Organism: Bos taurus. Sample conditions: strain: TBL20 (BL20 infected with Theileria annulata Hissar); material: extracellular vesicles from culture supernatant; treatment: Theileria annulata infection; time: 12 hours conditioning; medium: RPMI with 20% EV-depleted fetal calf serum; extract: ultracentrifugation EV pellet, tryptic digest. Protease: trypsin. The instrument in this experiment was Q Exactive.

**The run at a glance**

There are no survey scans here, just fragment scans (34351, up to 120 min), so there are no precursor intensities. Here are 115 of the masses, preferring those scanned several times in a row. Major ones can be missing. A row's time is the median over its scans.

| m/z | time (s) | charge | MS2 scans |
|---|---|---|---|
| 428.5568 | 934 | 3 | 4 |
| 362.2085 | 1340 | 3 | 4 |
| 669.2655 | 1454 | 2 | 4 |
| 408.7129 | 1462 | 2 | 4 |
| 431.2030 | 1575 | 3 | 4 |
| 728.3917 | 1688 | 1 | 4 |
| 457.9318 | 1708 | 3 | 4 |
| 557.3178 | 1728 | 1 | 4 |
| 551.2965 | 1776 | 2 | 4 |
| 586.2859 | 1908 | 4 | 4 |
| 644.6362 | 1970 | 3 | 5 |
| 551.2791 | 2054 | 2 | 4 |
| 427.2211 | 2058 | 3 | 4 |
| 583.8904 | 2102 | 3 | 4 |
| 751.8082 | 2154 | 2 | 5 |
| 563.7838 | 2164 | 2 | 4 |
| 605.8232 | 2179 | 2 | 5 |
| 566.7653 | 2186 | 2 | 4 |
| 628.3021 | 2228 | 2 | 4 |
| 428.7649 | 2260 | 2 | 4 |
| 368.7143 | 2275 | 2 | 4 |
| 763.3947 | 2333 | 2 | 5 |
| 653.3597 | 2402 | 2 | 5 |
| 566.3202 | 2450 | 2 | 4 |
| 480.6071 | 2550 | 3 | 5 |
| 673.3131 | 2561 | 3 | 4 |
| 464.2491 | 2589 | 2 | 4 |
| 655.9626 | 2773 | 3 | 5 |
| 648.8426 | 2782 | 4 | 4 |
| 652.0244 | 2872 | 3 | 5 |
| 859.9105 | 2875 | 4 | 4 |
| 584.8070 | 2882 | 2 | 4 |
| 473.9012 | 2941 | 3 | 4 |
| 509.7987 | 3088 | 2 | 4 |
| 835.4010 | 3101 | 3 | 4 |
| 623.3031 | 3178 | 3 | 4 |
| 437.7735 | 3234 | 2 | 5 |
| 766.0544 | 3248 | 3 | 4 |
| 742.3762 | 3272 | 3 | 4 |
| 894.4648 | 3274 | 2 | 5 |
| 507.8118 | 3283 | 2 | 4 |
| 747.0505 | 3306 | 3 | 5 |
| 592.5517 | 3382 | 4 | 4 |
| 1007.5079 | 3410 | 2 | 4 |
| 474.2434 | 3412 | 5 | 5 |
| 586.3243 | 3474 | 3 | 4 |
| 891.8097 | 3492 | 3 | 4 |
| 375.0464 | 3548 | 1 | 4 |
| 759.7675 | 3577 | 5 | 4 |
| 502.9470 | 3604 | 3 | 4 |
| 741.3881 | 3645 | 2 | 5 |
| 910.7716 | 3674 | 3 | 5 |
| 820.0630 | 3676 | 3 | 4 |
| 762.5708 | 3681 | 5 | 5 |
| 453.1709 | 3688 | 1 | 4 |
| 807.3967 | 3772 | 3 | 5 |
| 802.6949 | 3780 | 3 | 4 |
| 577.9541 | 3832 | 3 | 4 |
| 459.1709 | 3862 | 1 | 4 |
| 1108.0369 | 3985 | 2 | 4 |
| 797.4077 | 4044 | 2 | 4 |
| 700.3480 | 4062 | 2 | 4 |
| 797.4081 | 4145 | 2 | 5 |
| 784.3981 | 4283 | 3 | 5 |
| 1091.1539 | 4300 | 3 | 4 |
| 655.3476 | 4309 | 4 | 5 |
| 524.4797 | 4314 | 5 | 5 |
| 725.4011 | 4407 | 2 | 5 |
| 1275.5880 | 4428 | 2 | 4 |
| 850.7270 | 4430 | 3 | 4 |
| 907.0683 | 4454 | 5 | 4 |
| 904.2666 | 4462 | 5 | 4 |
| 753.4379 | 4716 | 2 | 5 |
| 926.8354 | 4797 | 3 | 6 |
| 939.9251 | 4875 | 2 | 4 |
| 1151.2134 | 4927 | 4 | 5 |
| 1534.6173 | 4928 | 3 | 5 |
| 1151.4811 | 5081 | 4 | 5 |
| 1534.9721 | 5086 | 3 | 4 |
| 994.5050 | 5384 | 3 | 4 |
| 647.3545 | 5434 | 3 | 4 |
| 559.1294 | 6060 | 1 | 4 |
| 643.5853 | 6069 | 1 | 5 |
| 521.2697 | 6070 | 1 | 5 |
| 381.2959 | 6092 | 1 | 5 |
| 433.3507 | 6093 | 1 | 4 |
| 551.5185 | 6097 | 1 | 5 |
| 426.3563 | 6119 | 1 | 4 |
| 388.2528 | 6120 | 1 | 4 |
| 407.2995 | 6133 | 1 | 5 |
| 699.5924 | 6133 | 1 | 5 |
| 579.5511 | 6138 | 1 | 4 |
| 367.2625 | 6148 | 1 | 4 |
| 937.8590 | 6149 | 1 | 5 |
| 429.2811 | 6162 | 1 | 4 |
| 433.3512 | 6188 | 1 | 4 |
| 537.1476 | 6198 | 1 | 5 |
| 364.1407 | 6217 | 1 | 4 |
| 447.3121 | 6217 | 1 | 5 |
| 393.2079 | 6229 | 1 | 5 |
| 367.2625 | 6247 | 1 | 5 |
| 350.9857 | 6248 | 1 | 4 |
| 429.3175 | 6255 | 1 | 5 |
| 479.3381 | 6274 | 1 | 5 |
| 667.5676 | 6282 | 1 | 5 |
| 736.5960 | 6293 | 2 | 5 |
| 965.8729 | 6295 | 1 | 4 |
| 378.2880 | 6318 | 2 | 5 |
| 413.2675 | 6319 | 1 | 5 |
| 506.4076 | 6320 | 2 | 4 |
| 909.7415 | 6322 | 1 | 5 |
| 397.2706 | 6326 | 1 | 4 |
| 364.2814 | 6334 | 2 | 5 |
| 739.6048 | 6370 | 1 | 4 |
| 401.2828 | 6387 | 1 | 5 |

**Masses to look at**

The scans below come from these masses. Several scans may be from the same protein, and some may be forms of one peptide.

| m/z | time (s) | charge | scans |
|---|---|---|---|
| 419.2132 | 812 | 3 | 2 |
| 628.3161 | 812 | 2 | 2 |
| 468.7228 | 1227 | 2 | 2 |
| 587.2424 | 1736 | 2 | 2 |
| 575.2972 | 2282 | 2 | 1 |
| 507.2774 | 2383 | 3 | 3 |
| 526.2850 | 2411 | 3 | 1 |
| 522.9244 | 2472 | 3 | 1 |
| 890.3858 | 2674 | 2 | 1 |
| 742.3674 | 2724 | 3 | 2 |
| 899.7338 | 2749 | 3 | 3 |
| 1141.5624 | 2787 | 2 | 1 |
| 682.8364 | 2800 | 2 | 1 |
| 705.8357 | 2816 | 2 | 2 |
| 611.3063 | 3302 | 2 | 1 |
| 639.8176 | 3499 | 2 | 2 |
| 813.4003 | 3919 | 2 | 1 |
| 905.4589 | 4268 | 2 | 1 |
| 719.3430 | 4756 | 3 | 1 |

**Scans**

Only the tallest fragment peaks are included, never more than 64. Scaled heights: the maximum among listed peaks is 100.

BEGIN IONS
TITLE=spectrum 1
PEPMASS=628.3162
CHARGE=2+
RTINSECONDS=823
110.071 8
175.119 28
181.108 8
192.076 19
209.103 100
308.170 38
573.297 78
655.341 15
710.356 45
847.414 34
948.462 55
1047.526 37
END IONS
Assignment: AHVTHHPVSDR, very high, 99%
Source protein: MHC class I antigen (A0A7S6NJ36)
Peak annotations:
- y1, 175.119
- y5, 573.297
- y6, 710.356
- y7, 847.414
- y8, 948.462
- y9, 1047.526
- b2, 209.103
- b3, 308.170
- a2, 181.108
- H immonium, 110.071

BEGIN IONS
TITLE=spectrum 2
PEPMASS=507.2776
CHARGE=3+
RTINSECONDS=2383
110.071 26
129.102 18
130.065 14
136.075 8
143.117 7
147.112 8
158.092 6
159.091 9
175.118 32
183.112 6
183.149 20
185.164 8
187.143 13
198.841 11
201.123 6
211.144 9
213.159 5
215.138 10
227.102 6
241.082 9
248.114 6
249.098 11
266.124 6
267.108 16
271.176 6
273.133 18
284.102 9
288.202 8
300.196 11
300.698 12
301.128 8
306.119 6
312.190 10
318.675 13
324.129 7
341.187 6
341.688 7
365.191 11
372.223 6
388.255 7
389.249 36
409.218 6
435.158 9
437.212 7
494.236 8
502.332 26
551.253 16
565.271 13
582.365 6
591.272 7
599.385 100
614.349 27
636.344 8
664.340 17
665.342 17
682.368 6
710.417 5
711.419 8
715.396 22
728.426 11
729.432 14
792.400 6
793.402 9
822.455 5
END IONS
Assignment: VQHEGLQEPLTLR, very high, 99%
Source protein: MHC class I antigen (A0A7S6NJ36)
Peak annotations:
- y1, 175.118
- y2, 288.202
- y3, 389.249
- y4, 502.332
- y5, 599.385
- y5++, 300.196
- y6, 728.426
- b3, 365.191
- b4, 494.236
- b5, 551.253
- b6, 664.340
- b7, 792.400
- y1-NH3, 158.092
- y2-NH3, 271.176
- y3-NH3, 372.223
- y5-NH3, 582.365
- y6-H2O, 710.417
- a6, 636.344
- internal-PL-CO, 183.149
- internal-LT-CO, 187.143
- internal-PL, 211.144
- internal-LT, 215.138
- internal-EP, 227.102
- internal-HE-H2O, 249.098
- internal-QH, 266.124
- internal-HE, 267.108
- internal-HEG-H2O, 306.119
- internal-PLT, 312.190
- internal-HEG, 324.129
- internal-HEGL, 437.212
- H immonium, 110.071

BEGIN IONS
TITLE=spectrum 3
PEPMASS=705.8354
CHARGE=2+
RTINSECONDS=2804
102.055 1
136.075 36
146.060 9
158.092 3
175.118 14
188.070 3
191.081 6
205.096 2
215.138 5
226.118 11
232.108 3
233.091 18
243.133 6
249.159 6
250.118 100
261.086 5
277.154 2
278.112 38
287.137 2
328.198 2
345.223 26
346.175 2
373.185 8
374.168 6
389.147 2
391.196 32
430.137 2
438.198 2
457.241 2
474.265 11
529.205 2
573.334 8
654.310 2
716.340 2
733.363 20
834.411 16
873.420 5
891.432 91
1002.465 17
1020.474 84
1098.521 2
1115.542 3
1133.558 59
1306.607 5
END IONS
Assignment: NYLEGTC[Carbamidomethyl]VEGLR, very high, 99%
Source protein: MHC class I antigen (A0A7S6NJ36)
Peak annotations:
- y1, 175.118
- y3, 345.223
- y4, 474.265
- y5, 573.334
- y6, 733.363
- y7, 834.411
- y8, 891.432
- y9, 1020.474
- y10, 1133.558
- b2, 278.112
- b3, 391.196
- y1-NH3, 158.092
- y3-NH3, 328.198
- y4-NH3, 457.241
- y6-NH3, 716.340
- y8-H2O, 873.420
- y9-H2O, 1002.465
- y10-H2O, 1115.542
- b2-NH3, 261.086
- b3-H2O, 373.185
- b3-NH3, 374.168
- a2, 250.118
- internal-LE-CO, 215.138
- internal-LE, 243.133
- internal-YL-CO, 249.159
- internal-YL, 277.154
- internal-C[Carbamidomethyl]VE, 389.147
- E immonium, 102.055
- Y immonium, 136.075

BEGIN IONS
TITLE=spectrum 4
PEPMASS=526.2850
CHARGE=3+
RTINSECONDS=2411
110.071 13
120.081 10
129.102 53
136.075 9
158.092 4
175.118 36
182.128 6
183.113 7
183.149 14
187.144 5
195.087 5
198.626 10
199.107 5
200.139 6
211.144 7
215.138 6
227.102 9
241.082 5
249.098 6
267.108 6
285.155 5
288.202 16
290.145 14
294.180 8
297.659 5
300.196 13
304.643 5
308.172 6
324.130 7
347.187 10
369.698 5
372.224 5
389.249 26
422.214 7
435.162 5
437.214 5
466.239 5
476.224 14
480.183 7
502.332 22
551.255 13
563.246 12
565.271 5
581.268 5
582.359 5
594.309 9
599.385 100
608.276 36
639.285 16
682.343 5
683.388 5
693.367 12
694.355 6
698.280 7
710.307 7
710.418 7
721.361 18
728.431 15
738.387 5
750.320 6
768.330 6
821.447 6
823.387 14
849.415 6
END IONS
Compared with scan 2, the neutral mass is about 57.02 Da heavier. Recurring here: that scan's y1, y2, y3, y4, y5, y5++ and y6. Shifted by that mass: that scan's b3 to 422.214, b4 to 551.255, b5 to 608.276, b6 to 721.361, b7 to 849.415.
Assignment: [Carbamidomethyl]-VQHEGLQEPLTLR, moderate, 75%
Source protein: MHC class I antigen (A0A7S6NJ36), if the peptide is right
Peak annotations:
- y1, 175.118
- y2, 288.202
- y3, 389.249
- y4, 502.332
- y5, 599.385
- y5++, 300.196
- y6, 728.431
- b2, 285.155
- b3, 422.214
- b4, 551.255
- b5, 608.276
- b5++, 304.643
- b6, 721.361
- b7, 849.415
- y1-NH3, 158.092
- y3-NH3, 372.224
- y5-NH3, 582.359
- y6-H2O, 710.418
- a1, 129.102
- a6, 693.367
- internal-PL-CO, 183.149
- internal-LT-CO, 187.144
- internal-EP-CO, 199.107
- internal-PL, 211.144
- internal-LT, 215.138
- internal-EP, 227.102
- internal-HE-H2O, 249.098
- internal-HE, 267.108
- internal-HEG, 324.130
- internal-HEGL, 437.214
- H immonium, 110.071

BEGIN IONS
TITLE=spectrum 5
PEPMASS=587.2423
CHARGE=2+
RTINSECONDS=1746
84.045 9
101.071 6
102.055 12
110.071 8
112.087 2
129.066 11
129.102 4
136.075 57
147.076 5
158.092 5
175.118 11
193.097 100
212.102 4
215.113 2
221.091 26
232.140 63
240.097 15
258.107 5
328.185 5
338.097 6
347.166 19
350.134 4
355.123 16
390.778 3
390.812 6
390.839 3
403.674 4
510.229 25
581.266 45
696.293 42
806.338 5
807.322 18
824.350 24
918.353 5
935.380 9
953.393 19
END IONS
Assignment: GYEQDAYDGR, very high, 99%
Source protein: MHC class I antigen (A0A7S6NJ36)
Peak annotations:
- y1, 175.118
- y2, 232.140
- y3, 347.166
- y4, 510.229
- y5, 581.266
- y6, 696.293
- y7, 824.350
- y8, 953.393
- b2, 221.091
- b3, 350.134
- y1-NH3, 158.092
- y2-NH3, 215.113
- y7-H2O, 806.338
- y7-NH3, 807.322
- y7-H2O++, 403.674
- y8-H2O, 935.380
- a2, 193.097
- internal-EQ-H2O, 240.097
- internal-EQ, 258.107
- E-H2O immonium, 84.045
- Q immonium, 101.071
- E immonium, 102.055
- R-NH3 immonium, 112.087
- Y immonium, 136.075

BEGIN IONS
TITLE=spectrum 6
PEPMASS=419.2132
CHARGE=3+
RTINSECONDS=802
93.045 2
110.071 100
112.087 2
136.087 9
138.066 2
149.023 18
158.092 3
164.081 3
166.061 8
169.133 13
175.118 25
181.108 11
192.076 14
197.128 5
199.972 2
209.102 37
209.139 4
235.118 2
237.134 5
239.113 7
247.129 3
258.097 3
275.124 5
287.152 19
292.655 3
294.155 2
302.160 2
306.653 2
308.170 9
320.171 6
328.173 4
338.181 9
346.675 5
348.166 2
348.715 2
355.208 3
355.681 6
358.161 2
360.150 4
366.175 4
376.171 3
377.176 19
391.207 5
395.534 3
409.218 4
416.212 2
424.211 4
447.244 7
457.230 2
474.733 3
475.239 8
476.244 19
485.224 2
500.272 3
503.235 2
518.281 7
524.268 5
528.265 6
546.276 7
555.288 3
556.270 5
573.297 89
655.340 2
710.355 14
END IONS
Same neutral mass as scan 1, in a different charge state and at about the same time. Shared peaks include scan 1's b2, b3, y1, y5 and y6.
Assignment: AHVTHHPVSDR, very high, 99%
Source protein: MHC class I antigen (A0A7S6NJ36)
Peak annotations:
- y1, 175.118
- y3, 377.176
- y4, 476.244
- y5, 573.297
- y5++, 287.152
- y6, 710.355
- y6++, 355.681
- y7++, 424.211
- y8++, 474.733
- y9++, 524.268
- y10+++, 395.534
- b2, 209.102
- b3, 308.170
- b4, 409.218
- b5, 546.276
- y1-NH3, 158.092
- y3-NH3, 360.150
- y5-H2O, 555.288
- y5-NH3, 556.270
- y6-H2O++, 346.675
- b4-H2O, 391.207
- b5-H2O, 528.265
- a2, 181.108
- a5, 518.281
- internal-PV-CO, 169.133
- internal-PV, 197.128
- internal-HV-CO, 209.139
- internal-HP, 235.118
- internal-HV, 237.134
- internal-TH, 239.113
- internal-HH-CO, 247.129
- internal-HH, 275.124
- internal-HVT-H2O, 320.171
- internal-HVT, 338.181
- internal-THH-H2O, 358.161
- internal-THH, 376.171
- internal-HVTH, 475.239
- H immonium, 110.071
- R-NH3 immonium, 112.087

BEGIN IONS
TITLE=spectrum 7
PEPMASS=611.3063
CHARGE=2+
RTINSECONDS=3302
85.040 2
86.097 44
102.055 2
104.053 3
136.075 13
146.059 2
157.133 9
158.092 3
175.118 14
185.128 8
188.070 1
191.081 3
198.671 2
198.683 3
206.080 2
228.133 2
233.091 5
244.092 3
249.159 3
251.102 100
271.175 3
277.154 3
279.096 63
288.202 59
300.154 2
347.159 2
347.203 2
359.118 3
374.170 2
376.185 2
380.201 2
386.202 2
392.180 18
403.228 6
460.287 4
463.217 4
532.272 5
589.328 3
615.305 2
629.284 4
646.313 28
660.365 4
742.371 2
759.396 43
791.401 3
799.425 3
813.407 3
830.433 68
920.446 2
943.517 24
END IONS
Assignment: DYLALNEDLR, low, 50%; DYIALNEDLR, low, 50%
Mass alone cannot separate the I and L versions.
Source protein: MHC class I antigen (A0A7S6NJ36)
Peak annotations (best match):
- y1, 175.118
- y2, 288.202
- y3, 403.228
- y4, 532.272
- y5, 646.313
- y6, 759.396
- y6++, 380.201
- y7, 830.433
- y8, 943.517
- b2, 279.096
- b3, 392.180
- b4, 463.217
- y1-NH3, 158.092
- y2-NH3, 271.175
- y3-NH3, 386.202
- y5-NH3, 629.284
- y6-NH3, 742.371
- y7-NH3, 813.407
- b3-H2O, 374.170
- a2, 251.102
- internal-LA-CO, 157.133
- internal-LA, 185.128
- internal-LN, 228.133
- internal-NE, 244.092
- internal-YL-CO, 249.159
- internal-YL, 277.154
- internal-NED, 359.118
- L/I immonium, 86.097
- E immonium, 102.055
- Y immonium, 136.075
Likely co-fragmented peptide: KTQEQLALEMAELTAR (3+, m/z 611.32): y3 347.203, y4 460.287, y5 589.328, b5 615.305, y6 660.365, y7 791.401, b7 799.425, y8 920.446

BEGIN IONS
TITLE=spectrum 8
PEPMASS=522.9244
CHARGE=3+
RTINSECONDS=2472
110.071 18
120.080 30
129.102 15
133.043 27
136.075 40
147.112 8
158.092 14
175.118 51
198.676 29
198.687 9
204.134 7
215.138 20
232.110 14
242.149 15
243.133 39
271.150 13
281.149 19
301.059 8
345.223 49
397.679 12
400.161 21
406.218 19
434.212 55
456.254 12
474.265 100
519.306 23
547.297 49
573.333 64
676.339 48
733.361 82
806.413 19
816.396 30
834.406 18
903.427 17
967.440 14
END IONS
Against scan 3, the neutral mass is about 156.10 Da heavier. Shared peaks include scan 3's y1, y3, y4 and y5. Moved by the same mass: that scan's b2 to 434.212 (b3 here), b3 to 547.297 (b4 here).
Assignment: RNYLEGTC[Carbamidomethyl]VEGLR, very high, 99%
Source protein: MHC class I antigen (A0A7S6NJ36)
Peak annotations:
- y1, 175.118
- y3, 345.223
- y4, 474.265
- y5, 573.333
- b2, 271.150
- b3, 434.212
- b4, 547.297
- b5, 676.339
- b6, 733.361
- b7, 834.406
- y1-NH3, 158.092
- y4-H2O, 456.254
- b7-H2O, 816.396
- a3, 406.218
- a7, 806.413
- internal-LE-CO, 215.138
- internal-LE, 243.133
- C(cam) immonium, 133.043
- Y immonium, 136.075

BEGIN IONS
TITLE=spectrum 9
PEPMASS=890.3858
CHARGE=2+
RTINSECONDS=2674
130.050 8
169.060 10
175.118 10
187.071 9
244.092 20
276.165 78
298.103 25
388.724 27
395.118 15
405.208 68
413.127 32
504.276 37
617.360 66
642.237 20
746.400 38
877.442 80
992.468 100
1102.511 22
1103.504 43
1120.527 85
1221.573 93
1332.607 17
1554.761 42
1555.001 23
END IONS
Assignment: EGEDQTQDMELVETR, very high, 99%
Source protein: MHC class I antigen (A0A7S6NJ36)
Peak annotations:
- y1, 175.118
- y2, 276.165
- y3, 405.208
- y4, 504.276
- y5, 617.360
- y6, 746.400
- y7, 877.442
- y8, 992.468
- y9, 1120.527
- y10, 1221.573
- b2, 187.071
- y9-H2O, 1102.511
- y9-NH3, 1103.504
- y11-NH3, 1332.607
- b2-H2O, 169.060
- b3-H2O, 298.103
- b4-H2O, 413.127
- b6-H2O, 642.237
- internal-DQ, 244.092

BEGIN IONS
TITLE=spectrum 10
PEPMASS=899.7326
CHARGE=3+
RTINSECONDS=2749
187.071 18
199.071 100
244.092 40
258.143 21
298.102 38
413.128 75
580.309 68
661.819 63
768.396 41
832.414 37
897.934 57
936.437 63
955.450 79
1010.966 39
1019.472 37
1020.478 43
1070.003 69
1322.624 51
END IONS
Assignment: EGEDQTQDMELVETRPSGDGTFQK, high, 90%
Source protein: MHC class I antigen (A0A7S6NJ36)
Peak annotations:
- y5, 580.309
- y9, 936.437
- y12, 1322.624
- y12++, 661.819
- y15++, 832.414
- y16++, 897.934
- y17++, 955.450
- y18++, 1019.472
- y19++, 1070.003
- b2, 187.071
- y2-NH3, 258.143
- y18-NH3++, 1010.966
- b3-H2O, 298.102
- b4-H2O, 413.128
- internal-DQ, 244.092

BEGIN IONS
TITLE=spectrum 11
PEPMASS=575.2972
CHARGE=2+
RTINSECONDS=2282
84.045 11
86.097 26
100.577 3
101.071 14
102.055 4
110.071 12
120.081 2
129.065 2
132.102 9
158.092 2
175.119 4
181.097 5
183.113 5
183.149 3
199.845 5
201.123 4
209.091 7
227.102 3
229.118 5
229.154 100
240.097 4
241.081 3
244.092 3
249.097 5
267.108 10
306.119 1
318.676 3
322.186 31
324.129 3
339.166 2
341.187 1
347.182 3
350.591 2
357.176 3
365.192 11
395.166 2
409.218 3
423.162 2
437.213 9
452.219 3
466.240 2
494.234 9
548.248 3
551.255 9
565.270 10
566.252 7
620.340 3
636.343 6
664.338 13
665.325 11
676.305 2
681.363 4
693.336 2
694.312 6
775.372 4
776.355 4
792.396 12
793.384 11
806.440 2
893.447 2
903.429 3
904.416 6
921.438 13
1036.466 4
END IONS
Compared with scan 2, the neutral mass is about 370.23 Da lighter. Shared peaks include that scan's b3, b4, b5, b6 and b7. Shifted by that mass: that scan's y4 to 132.102 (y1 here), y5 to 229.154 (y2 here).
Assignment: VQHEGLQEPL, very high, 99%
Source protein: MHC class I antigen (A0A7S6NJ36)
Peak annotations:
- y1, 132.102
- y2, 229.154
- b3, 365.192
- b4, 494.234
- b5, 551.255
- b6, 664.338
- b7, 792.396
- b8, 921.438
- b3-H2O, 347.182
- b7-NH3, 775.372
- b8-H2O, 903.429
- b8-NH3, 904.416
- b8-H2O++, 452.219
- a4, 466.240
- a6, 636.343
- a8, 893.447
- internal-EP-H2O, 209.091
- internal-EP, 227.102
- internal-HE-H2O, 249.097
- internal-HE, 267.108
- internal-HEG-H2O, 306.119
- internal-HEG, 324.129
- internal-QHE, 395.166
- internal-HEGL, 437.213
- E-H2O immonium, 84.045
- L/I immonium, 86.097
- Q immonium, 101.071
- E immonium, 102.055
- H immonium, 110.071

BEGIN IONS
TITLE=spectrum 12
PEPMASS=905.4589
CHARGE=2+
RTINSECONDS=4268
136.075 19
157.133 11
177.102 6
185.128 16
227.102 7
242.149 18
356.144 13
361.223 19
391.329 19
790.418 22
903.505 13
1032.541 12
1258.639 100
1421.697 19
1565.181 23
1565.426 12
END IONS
Assignment: ALGFYPEEISLTWQR, very high, 99%
Source protein: MHC class I antigen (A0A7S6NJ36)
Peak annotations:
- y6, 790.418
- y7, 903.505
- y8, 1032.541
- y10, 1258.639
- y11, 1421.697
- b2, 185.128
- b3, 242.149
- a2, 157.133
- internal-PE, 227.102
- internal-PEE, 356.144
- Y immonium, 136.075

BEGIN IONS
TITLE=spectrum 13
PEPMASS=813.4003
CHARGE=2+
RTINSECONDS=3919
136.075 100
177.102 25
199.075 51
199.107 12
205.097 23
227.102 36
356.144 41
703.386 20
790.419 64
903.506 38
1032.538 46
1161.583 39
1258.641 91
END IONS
Compared with scan 12, this peptide measures about 184.12 Da lighter. Recurring here: that scan's y6, y7, y8 and y10.
Assignment: GFYPEEISLTWQR, very high, 99%
Source protein: MHC class I antigen (A0A7S6NJ36)
Peak annotations:
- y5, 703.386
- y6, 790.419
- y7, 903.506
- y8, 1032.538
- y9, 1161.583
- y10, 1258.641
- b2, 205.097
- a2, 177.102
- internal-PE-CO, 199.107
- internal-PE, 227.102
- internal-PEE, 356.144
- Y immonium, 136.075

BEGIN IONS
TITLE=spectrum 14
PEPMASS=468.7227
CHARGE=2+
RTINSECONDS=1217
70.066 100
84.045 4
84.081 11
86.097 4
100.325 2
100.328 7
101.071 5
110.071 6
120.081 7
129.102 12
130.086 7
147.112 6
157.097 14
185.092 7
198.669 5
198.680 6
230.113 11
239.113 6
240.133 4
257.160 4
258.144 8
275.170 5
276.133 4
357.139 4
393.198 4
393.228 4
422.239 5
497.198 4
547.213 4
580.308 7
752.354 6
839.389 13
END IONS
Assignment: PSGDGTFQK, very high, 99%
Source protein: MHC class I antigen (A0A7S6NJ36)
Peak annotations:
- y1, 147.112
- y2, 275.170
- y3, 422.239
- y5, 580.308
- y7, 752.354
- y8, 839.389
- b2, 185.092
- b4, 357.139
- y1-H2O, 129.102
- y1-NH3, 130.086
- y2-H2O, 257.160
- y2-NH3, 258.144
- b6-H2O, 497.198
- a2, 157.097
- internal-FQ, 276.133
- P immonium, 70.066
- Q-NH3 immonium, 84.045
- K-NH3 immonium, 84.081
- Q immonium, 101.071
- F immonium, 120.081

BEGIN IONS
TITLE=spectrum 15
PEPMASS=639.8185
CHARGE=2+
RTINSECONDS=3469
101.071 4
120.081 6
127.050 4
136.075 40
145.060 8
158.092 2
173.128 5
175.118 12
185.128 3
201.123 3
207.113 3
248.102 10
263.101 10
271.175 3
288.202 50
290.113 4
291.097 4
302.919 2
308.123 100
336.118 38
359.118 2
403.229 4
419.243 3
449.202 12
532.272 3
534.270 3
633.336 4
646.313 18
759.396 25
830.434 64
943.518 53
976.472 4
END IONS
Assignment: [Carbamidomethyl]-DYLALNEDLR, very low, 35%; [Carbamidomethyl]-DYIALNEDLR, very low, 35%
Mass alone cannot separate the I and L versions.
Source protein: MHC class I antigen (A0A7S6NJ36), if the peptide is right
Peak annotations (best match):
- y1, 175.118
- y2, 288.202
- y3, 403.229
- y4, 532.272
- y5, 646.313
- y6, 759.396
- y7, 830.434
- y8, 943.518
- b2, 336.118
- b3, 449.202
- y1-NH3, 158.092
- y2-NH3, 271.175
- a1, 145.060
- a2, 308.123
- internal-LA, 185.128
- internal-NED, 359.118
- Y immonium, 136.075

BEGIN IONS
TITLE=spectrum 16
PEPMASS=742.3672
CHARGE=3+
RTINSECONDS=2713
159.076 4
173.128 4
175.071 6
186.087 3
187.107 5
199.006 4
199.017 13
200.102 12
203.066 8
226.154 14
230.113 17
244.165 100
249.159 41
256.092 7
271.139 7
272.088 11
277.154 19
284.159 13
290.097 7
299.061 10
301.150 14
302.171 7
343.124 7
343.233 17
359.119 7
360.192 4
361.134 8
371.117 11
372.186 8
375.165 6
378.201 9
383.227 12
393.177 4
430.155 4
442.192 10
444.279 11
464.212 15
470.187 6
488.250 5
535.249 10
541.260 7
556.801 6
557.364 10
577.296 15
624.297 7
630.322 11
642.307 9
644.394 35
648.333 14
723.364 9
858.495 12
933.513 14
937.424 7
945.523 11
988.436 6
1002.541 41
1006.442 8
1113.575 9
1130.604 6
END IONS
Assignment: IYTQAASSDSAQGSDVSLTVPK, very high, 99%
Source protein: MHC class I antigen (A0A7S6NJ36)
Peak annotations:
- y2, 244.165
- y3, 343.233
- y4, 444.279
- y5, 557.364
- y6, 644.394
- y8, 858.495
- y9, 945.523
- y10, 1002.541
- y11, 1130.604
- b2, 277.154
- b3, 378.201
- b5, 577.296
- b6, 648.333
- b9, 937.424
- y2-H2O, 226.154
- y11-NH3, 1113.575
- y11-H2O++, 556.801
- b3-H2O, 360.192
- b4-H2O, 488.250
- b6-H2O, 630.322
- b10-H2O, 1006.442
- a2, 249.159
- internal-AS, 159.076
- internal-SS, 175.071
- internal-QG, 186.087
- internal-VS, 187.107
- internal-QA, 200.102
- internal-SD, 203.066
- internal-TQ, 230.113
- internal-QAA, 271.139
- internal-SSD-H2O, 272.088
- internal-SLT-H2O, 284.159
- internal-SSD, 290.097
- internal-TQA, 301.150
- internal-SLT, 302.171
- internal-ASSD, 361.134
- internal-TQAA, 372.186
- internal-YTQ-H2O, 375.165
- internal-YTQ, 393.177
- internal-YTQA, 464.212

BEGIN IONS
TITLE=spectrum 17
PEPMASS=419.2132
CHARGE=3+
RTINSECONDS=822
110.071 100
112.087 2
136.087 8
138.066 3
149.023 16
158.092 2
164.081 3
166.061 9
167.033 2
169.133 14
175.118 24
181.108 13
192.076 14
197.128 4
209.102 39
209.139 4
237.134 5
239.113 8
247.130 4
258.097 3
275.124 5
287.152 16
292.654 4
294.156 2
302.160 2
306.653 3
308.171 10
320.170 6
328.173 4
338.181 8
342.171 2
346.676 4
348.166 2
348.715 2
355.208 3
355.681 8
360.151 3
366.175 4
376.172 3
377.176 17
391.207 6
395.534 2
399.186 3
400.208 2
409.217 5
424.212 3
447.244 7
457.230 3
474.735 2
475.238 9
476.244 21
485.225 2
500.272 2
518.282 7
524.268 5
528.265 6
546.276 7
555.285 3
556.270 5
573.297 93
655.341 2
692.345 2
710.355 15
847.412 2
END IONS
Same precursor as scan 6 and at about the same time. Recurring here: scan 6's y5, y5++, y6, y6++, y7++, y8++, y9++ and y10+++.
Assignment: AHVTHHPVSDR, very high, 99%
Source protein: MHC class I antigen (A0A7S6NJ36)
Peak annotations:
- y1, 175.118
- y3, 377.176
- y4, 476.244
- y5, 573.297
- y5++, 287.152
- y6, 710.355
- y6++, 355.681
- y7, 847.412
- y7++, 424.212
- y8++, 474.735
- y9++, 524.268
- y10+++, 395.534
- b2, 209.102
- b3, 308.171
- b4, 409.217
- b5, 546.276
- b6++, 342.171
- y1-NH3, 158.092
- y3-NH3, 360.151
- y5-H2O, 555.285
- y5-NH3, 556.270
- y6-H2O, 692.345
- y6-H2O++, 346.676
- b4-H2O, 391.207
- b5-H2O, 528.265
- a2, 181.108
- a5, 518.282
- internal-PV-CO, 169.133
- internal-PV, 197.128
- internal-HV-CO, 209.139
- internal-HV, 237.134
- internal-TH, 239.113
- internal-HH-CO, 247.130
- internal-HH, 275.124
- internal-HVT-H2O, 320.170
- internal-HVT, 338.181
- internal-THH, 376.172
- internal-PVSD, 399.186
- internal-HVTH, 475.238
- H immonium, 110.071
- R-NH3 immonium, 112.087

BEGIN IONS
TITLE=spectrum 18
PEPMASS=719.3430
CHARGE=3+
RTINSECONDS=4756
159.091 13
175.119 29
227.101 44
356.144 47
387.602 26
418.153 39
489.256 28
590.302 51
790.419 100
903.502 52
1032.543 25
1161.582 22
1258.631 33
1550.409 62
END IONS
Relative to scan 12, the neutral mass is about 346.10 Da heavier. Shared peaks include scan 12's y6, y7, y8 and y10.
Assignment: C[Carbamidomethyl]WALGFYPEEISLTWQR, very high, 99%
Source protein: MHC class I antigen (A0A7S6NJ36)
Peak annotations:
- y1, 175.119
- y3, 489.256
- y4, 590.302
- y6, 790.419
- y7, 903.502
- y8, 1032.543
- y9, 1161.582
- y10, 1258.631
- b3, 418.153
- internal-PE, 227.101
- internal-PEE, 356.144
- W immonium, 159.091

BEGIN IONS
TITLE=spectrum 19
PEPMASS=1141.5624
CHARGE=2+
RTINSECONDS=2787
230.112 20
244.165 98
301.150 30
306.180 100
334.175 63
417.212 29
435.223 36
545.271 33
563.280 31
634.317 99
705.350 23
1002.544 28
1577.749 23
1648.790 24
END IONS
Assignment: [Carbamidomethyl]-IYTQAASSDSAQGSDVSLTVPK, low, 40%
Source protein: MHC class I antigen (A0A7S6NJ36), if the peptide is right
Peak annotations:
- y2, 244.165
- y10, 1002.544
- y16, 1577.749
- y17, 1648.790
- b2, 334.175
- b3, 435.223
- b4, 563.280
- b5, 634.317
- b6, 705.350
- b3-H2O, 417.212
- b4-H2O, 545.271
- a2, 306.180
- internal-TQ, 230.112
- internal-TQA, 301.150

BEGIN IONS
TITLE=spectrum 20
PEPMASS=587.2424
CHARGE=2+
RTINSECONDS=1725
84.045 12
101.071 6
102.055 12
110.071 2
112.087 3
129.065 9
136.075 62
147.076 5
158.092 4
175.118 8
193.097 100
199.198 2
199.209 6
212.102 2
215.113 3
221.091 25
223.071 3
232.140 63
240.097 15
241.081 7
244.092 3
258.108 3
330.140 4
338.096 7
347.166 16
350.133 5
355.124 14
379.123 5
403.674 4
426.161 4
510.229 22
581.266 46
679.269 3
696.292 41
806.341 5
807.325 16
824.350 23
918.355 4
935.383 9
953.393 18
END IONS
The same precursor as scan 5 and at about the same time. The peaks in common include that scan's y1, y2, y3, y4, y5, y6, y7 and y8.
Assignment: GYEQDAYDGR, very high, 99%
Source protein: MHC class I antigen (A0A7S6NJ36)
Peak annotations:
- y1, 175.118
- y2, 232.140
- y3, 347.166
- y4, 510.229
- y5, 581.266
- y6, 696.292
- y7, 824.350
- y8, 953.393
- b2, 221.091
- b3, 350.133
- y1-NH3, 158.092
- y2-NH3, 215.113
- y3-NH3, 330.140
- y6-NH3, 679.269
- y7-H2O, 806.341
- y7-NH3, 807.325
- y7-H2O++, 403.674
- y8-H2O, 935.383
- a2, 193.097
- internal-EQ-H2O, 240.097
- internal-QD, 244.092
- internal-EQ, 258.108
- E-H2O immonium, 84.045
- Q immonium, 101.071
- E immonium, 102.055
- R-NH3 immonium, 112.087
- Y immonium, 136.075

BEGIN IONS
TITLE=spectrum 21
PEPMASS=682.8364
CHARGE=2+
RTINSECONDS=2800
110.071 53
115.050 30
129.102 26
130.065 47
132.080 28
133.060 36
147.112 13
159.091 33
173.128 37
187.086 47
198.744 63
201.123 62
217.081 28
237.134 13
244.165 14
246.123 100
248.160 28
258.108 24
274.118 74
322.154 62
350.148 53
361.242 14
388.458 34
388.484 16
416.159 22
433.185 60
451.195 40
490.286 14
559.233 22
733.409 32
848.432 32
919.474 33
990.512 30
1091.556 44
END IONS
Assignment: SWTAADTAAQ[Deamidated]ITK, very high, 98%
Source protein: MHC class I antigen (A0A7S6NJ36)
Peak annotations:
- y1, 147.112
- y2, 248.160
- y3, 361.242
- y4, 490.286
- y7, 733.409
- y8, 848.432
- y9, 919.474
- y10, 990.512
- y11, 1091.556
- b2, 274.118
- y1-H2O, 129.102
- a2, 246.123
- internal-AAD, 258.108
- W immonium, 159.091

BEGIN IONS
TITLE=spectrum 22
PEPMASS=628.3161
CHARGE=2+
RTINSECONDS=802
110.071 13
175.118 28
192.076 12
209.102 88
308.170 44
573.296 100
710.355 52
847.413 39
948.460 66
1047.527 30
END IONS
Same neutral mass as scan 6, in a different charge state and at about the same time. Shared peaks include scan 6's b2, b3, y1, y5 and y6.
Assignment: AHVTHHPVSDR, very high, 99%
Source protein: MHC class I antigen (A0A7S6NJ36)
Peak annotations:
- y1, 175.118
- y5, 573.296
- y6, 710.355
- y7, 847.413
- y8, 948.460
- y9, 1047.527
- b2, 209.102
- b3, 308.170
- H immonium, 110.071

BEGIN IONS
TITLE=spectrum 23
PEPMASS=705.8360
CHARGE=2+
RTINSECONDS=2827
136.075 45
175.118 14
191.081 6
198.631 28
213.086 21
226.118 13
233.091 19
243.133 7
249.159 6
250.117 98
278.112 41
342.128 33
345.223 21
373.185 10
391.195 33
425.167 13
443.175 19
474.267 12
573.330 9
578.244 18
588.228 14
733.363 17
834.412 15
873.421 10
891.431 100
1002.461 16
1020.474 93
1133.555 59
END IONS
The same precursor as scan 3 and at about the same time. Recurring here: that scan's y3, y4, y5, y6, y7, y8, y9 and y10.
Assignment: NYLEGTC[Carbamidomethyl]VEGLR, very high, 99%
Source protein: MHC class I antigen (A0A7S6NJ36)
Peak annotations:
- y1, 175.118
- y3, 345.223
- y4, 474.267
- y5, 573.330
- y6, 733.363
- y7, 834.412
- y8, 891.431
- y9, 1020.474
- y10, 1133.555
- b2, 278.112
- b3, 391.195
- y8-H2O, 873.421
- y9-H2O, 1002.461
- b3-H2O, 373.185
- a2, 250.117
- internal-LE, 243.133
- Y immonium, 136.075

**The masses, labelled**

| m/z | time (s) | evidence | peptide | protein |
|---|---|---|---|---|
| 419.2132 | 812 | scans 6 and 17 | AHVTHHPVSDR | MHC class I antigen (A0A7S6NJ36) |
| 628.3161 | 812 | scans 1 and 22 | AHVTHHPVSDR | MHC class I antigen (A0A7S6NJ36) |
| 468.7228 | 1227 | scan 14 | PSGDGTFQK | MHC class I antigen (A0A7S6NJ36) |
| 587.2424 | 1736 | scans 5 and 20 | GYEQDAYDGR | MHC class I antigen (A0A7S6NJ36) |
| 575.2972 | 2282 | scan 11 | VQHEGLQEPL | MHC class I antigen (A0A7S6NJ36) |
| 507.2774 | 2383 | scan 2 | VQHEGLQEPLTLR | MHC class I antigen (A0A7S6NJ36) |
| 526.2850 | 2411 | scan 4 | [Carbamidomethyl]-VQHEGLQEPLTLR (uncertain) | MHC class I antigen (A0A7S6NJ36), if the peptide is right |
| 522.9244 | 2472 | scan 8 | RNYLEGTC[Carbamidomethyl]VEGLR | MHC class I antigen (A0A7S6NJ36) |
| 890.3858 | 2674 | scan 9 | EGEDQTQDMELVETR | MHC class I antigen (A0A7S6NJ36) |
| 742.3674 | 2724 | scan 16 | IYTQAASSDSAQGSDVSLTVPK | MHC class I antigen (A0A7S6NJ36) |
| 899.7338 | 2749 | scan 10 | EGEDQTQDMELVETRPSGDGTFQK | MHC class I antigen (A0A7S6NJ36) |
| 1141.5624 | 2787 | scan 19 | [Carbamidomethyl]-IYTQAASSDSAQGSDVSLTVPK (only a guess) | MHC class I antigen (A0A7S6NJ36), if the peptide is right |
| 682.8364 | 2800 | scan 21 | SWTAADTAAQ[Deamidated]ITK | MHC class I antigen (A0A7S6NJ36) |
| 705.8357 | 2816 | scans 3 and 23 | NYLEGTC[Carbamidomethyl]VEGLR | MHC class I antigen (A0A7S6NJ36) |
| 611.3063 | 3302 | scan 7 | DYLALNEDLR (I or L uncertain) | MHC class I antigen (A0A7S6NJ36) |
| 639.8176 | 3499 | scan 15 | [Carbamidomethyl]-DYLALNEDLR (only a guess) | MHC class I antigen (A0A7S6NJ36), if the peptide is right |
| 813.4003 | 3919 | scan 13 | GFYPEEISLTWQR | MHC class I antigen (A0A7S6NJ36) |
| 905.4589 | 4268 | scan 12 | ALGFYPEEISLTWQR | MHC class I antigen (A0A7S6NJ36) |
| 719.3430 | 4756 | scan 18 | C[Carbamidomethyl]WALGFYPEEISLTWQR | MHC class I antigen (A0A7S6NJ36) |

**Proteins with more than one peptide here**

- Scans 1, 2, 3, 5, 6, 7, 8, 9, 10, 11, 12, 13, 14, 16, 17, 18, 20, 21, 22 and 23: 15 peptides of MHC class I antigen (A0A7S6NJ36). These scans cover residues 133-165, 178-190, 208-218, 224-264, 282-294 and 336-357 of its 357 residues. Scans 4, 15 and 19 may belong here too.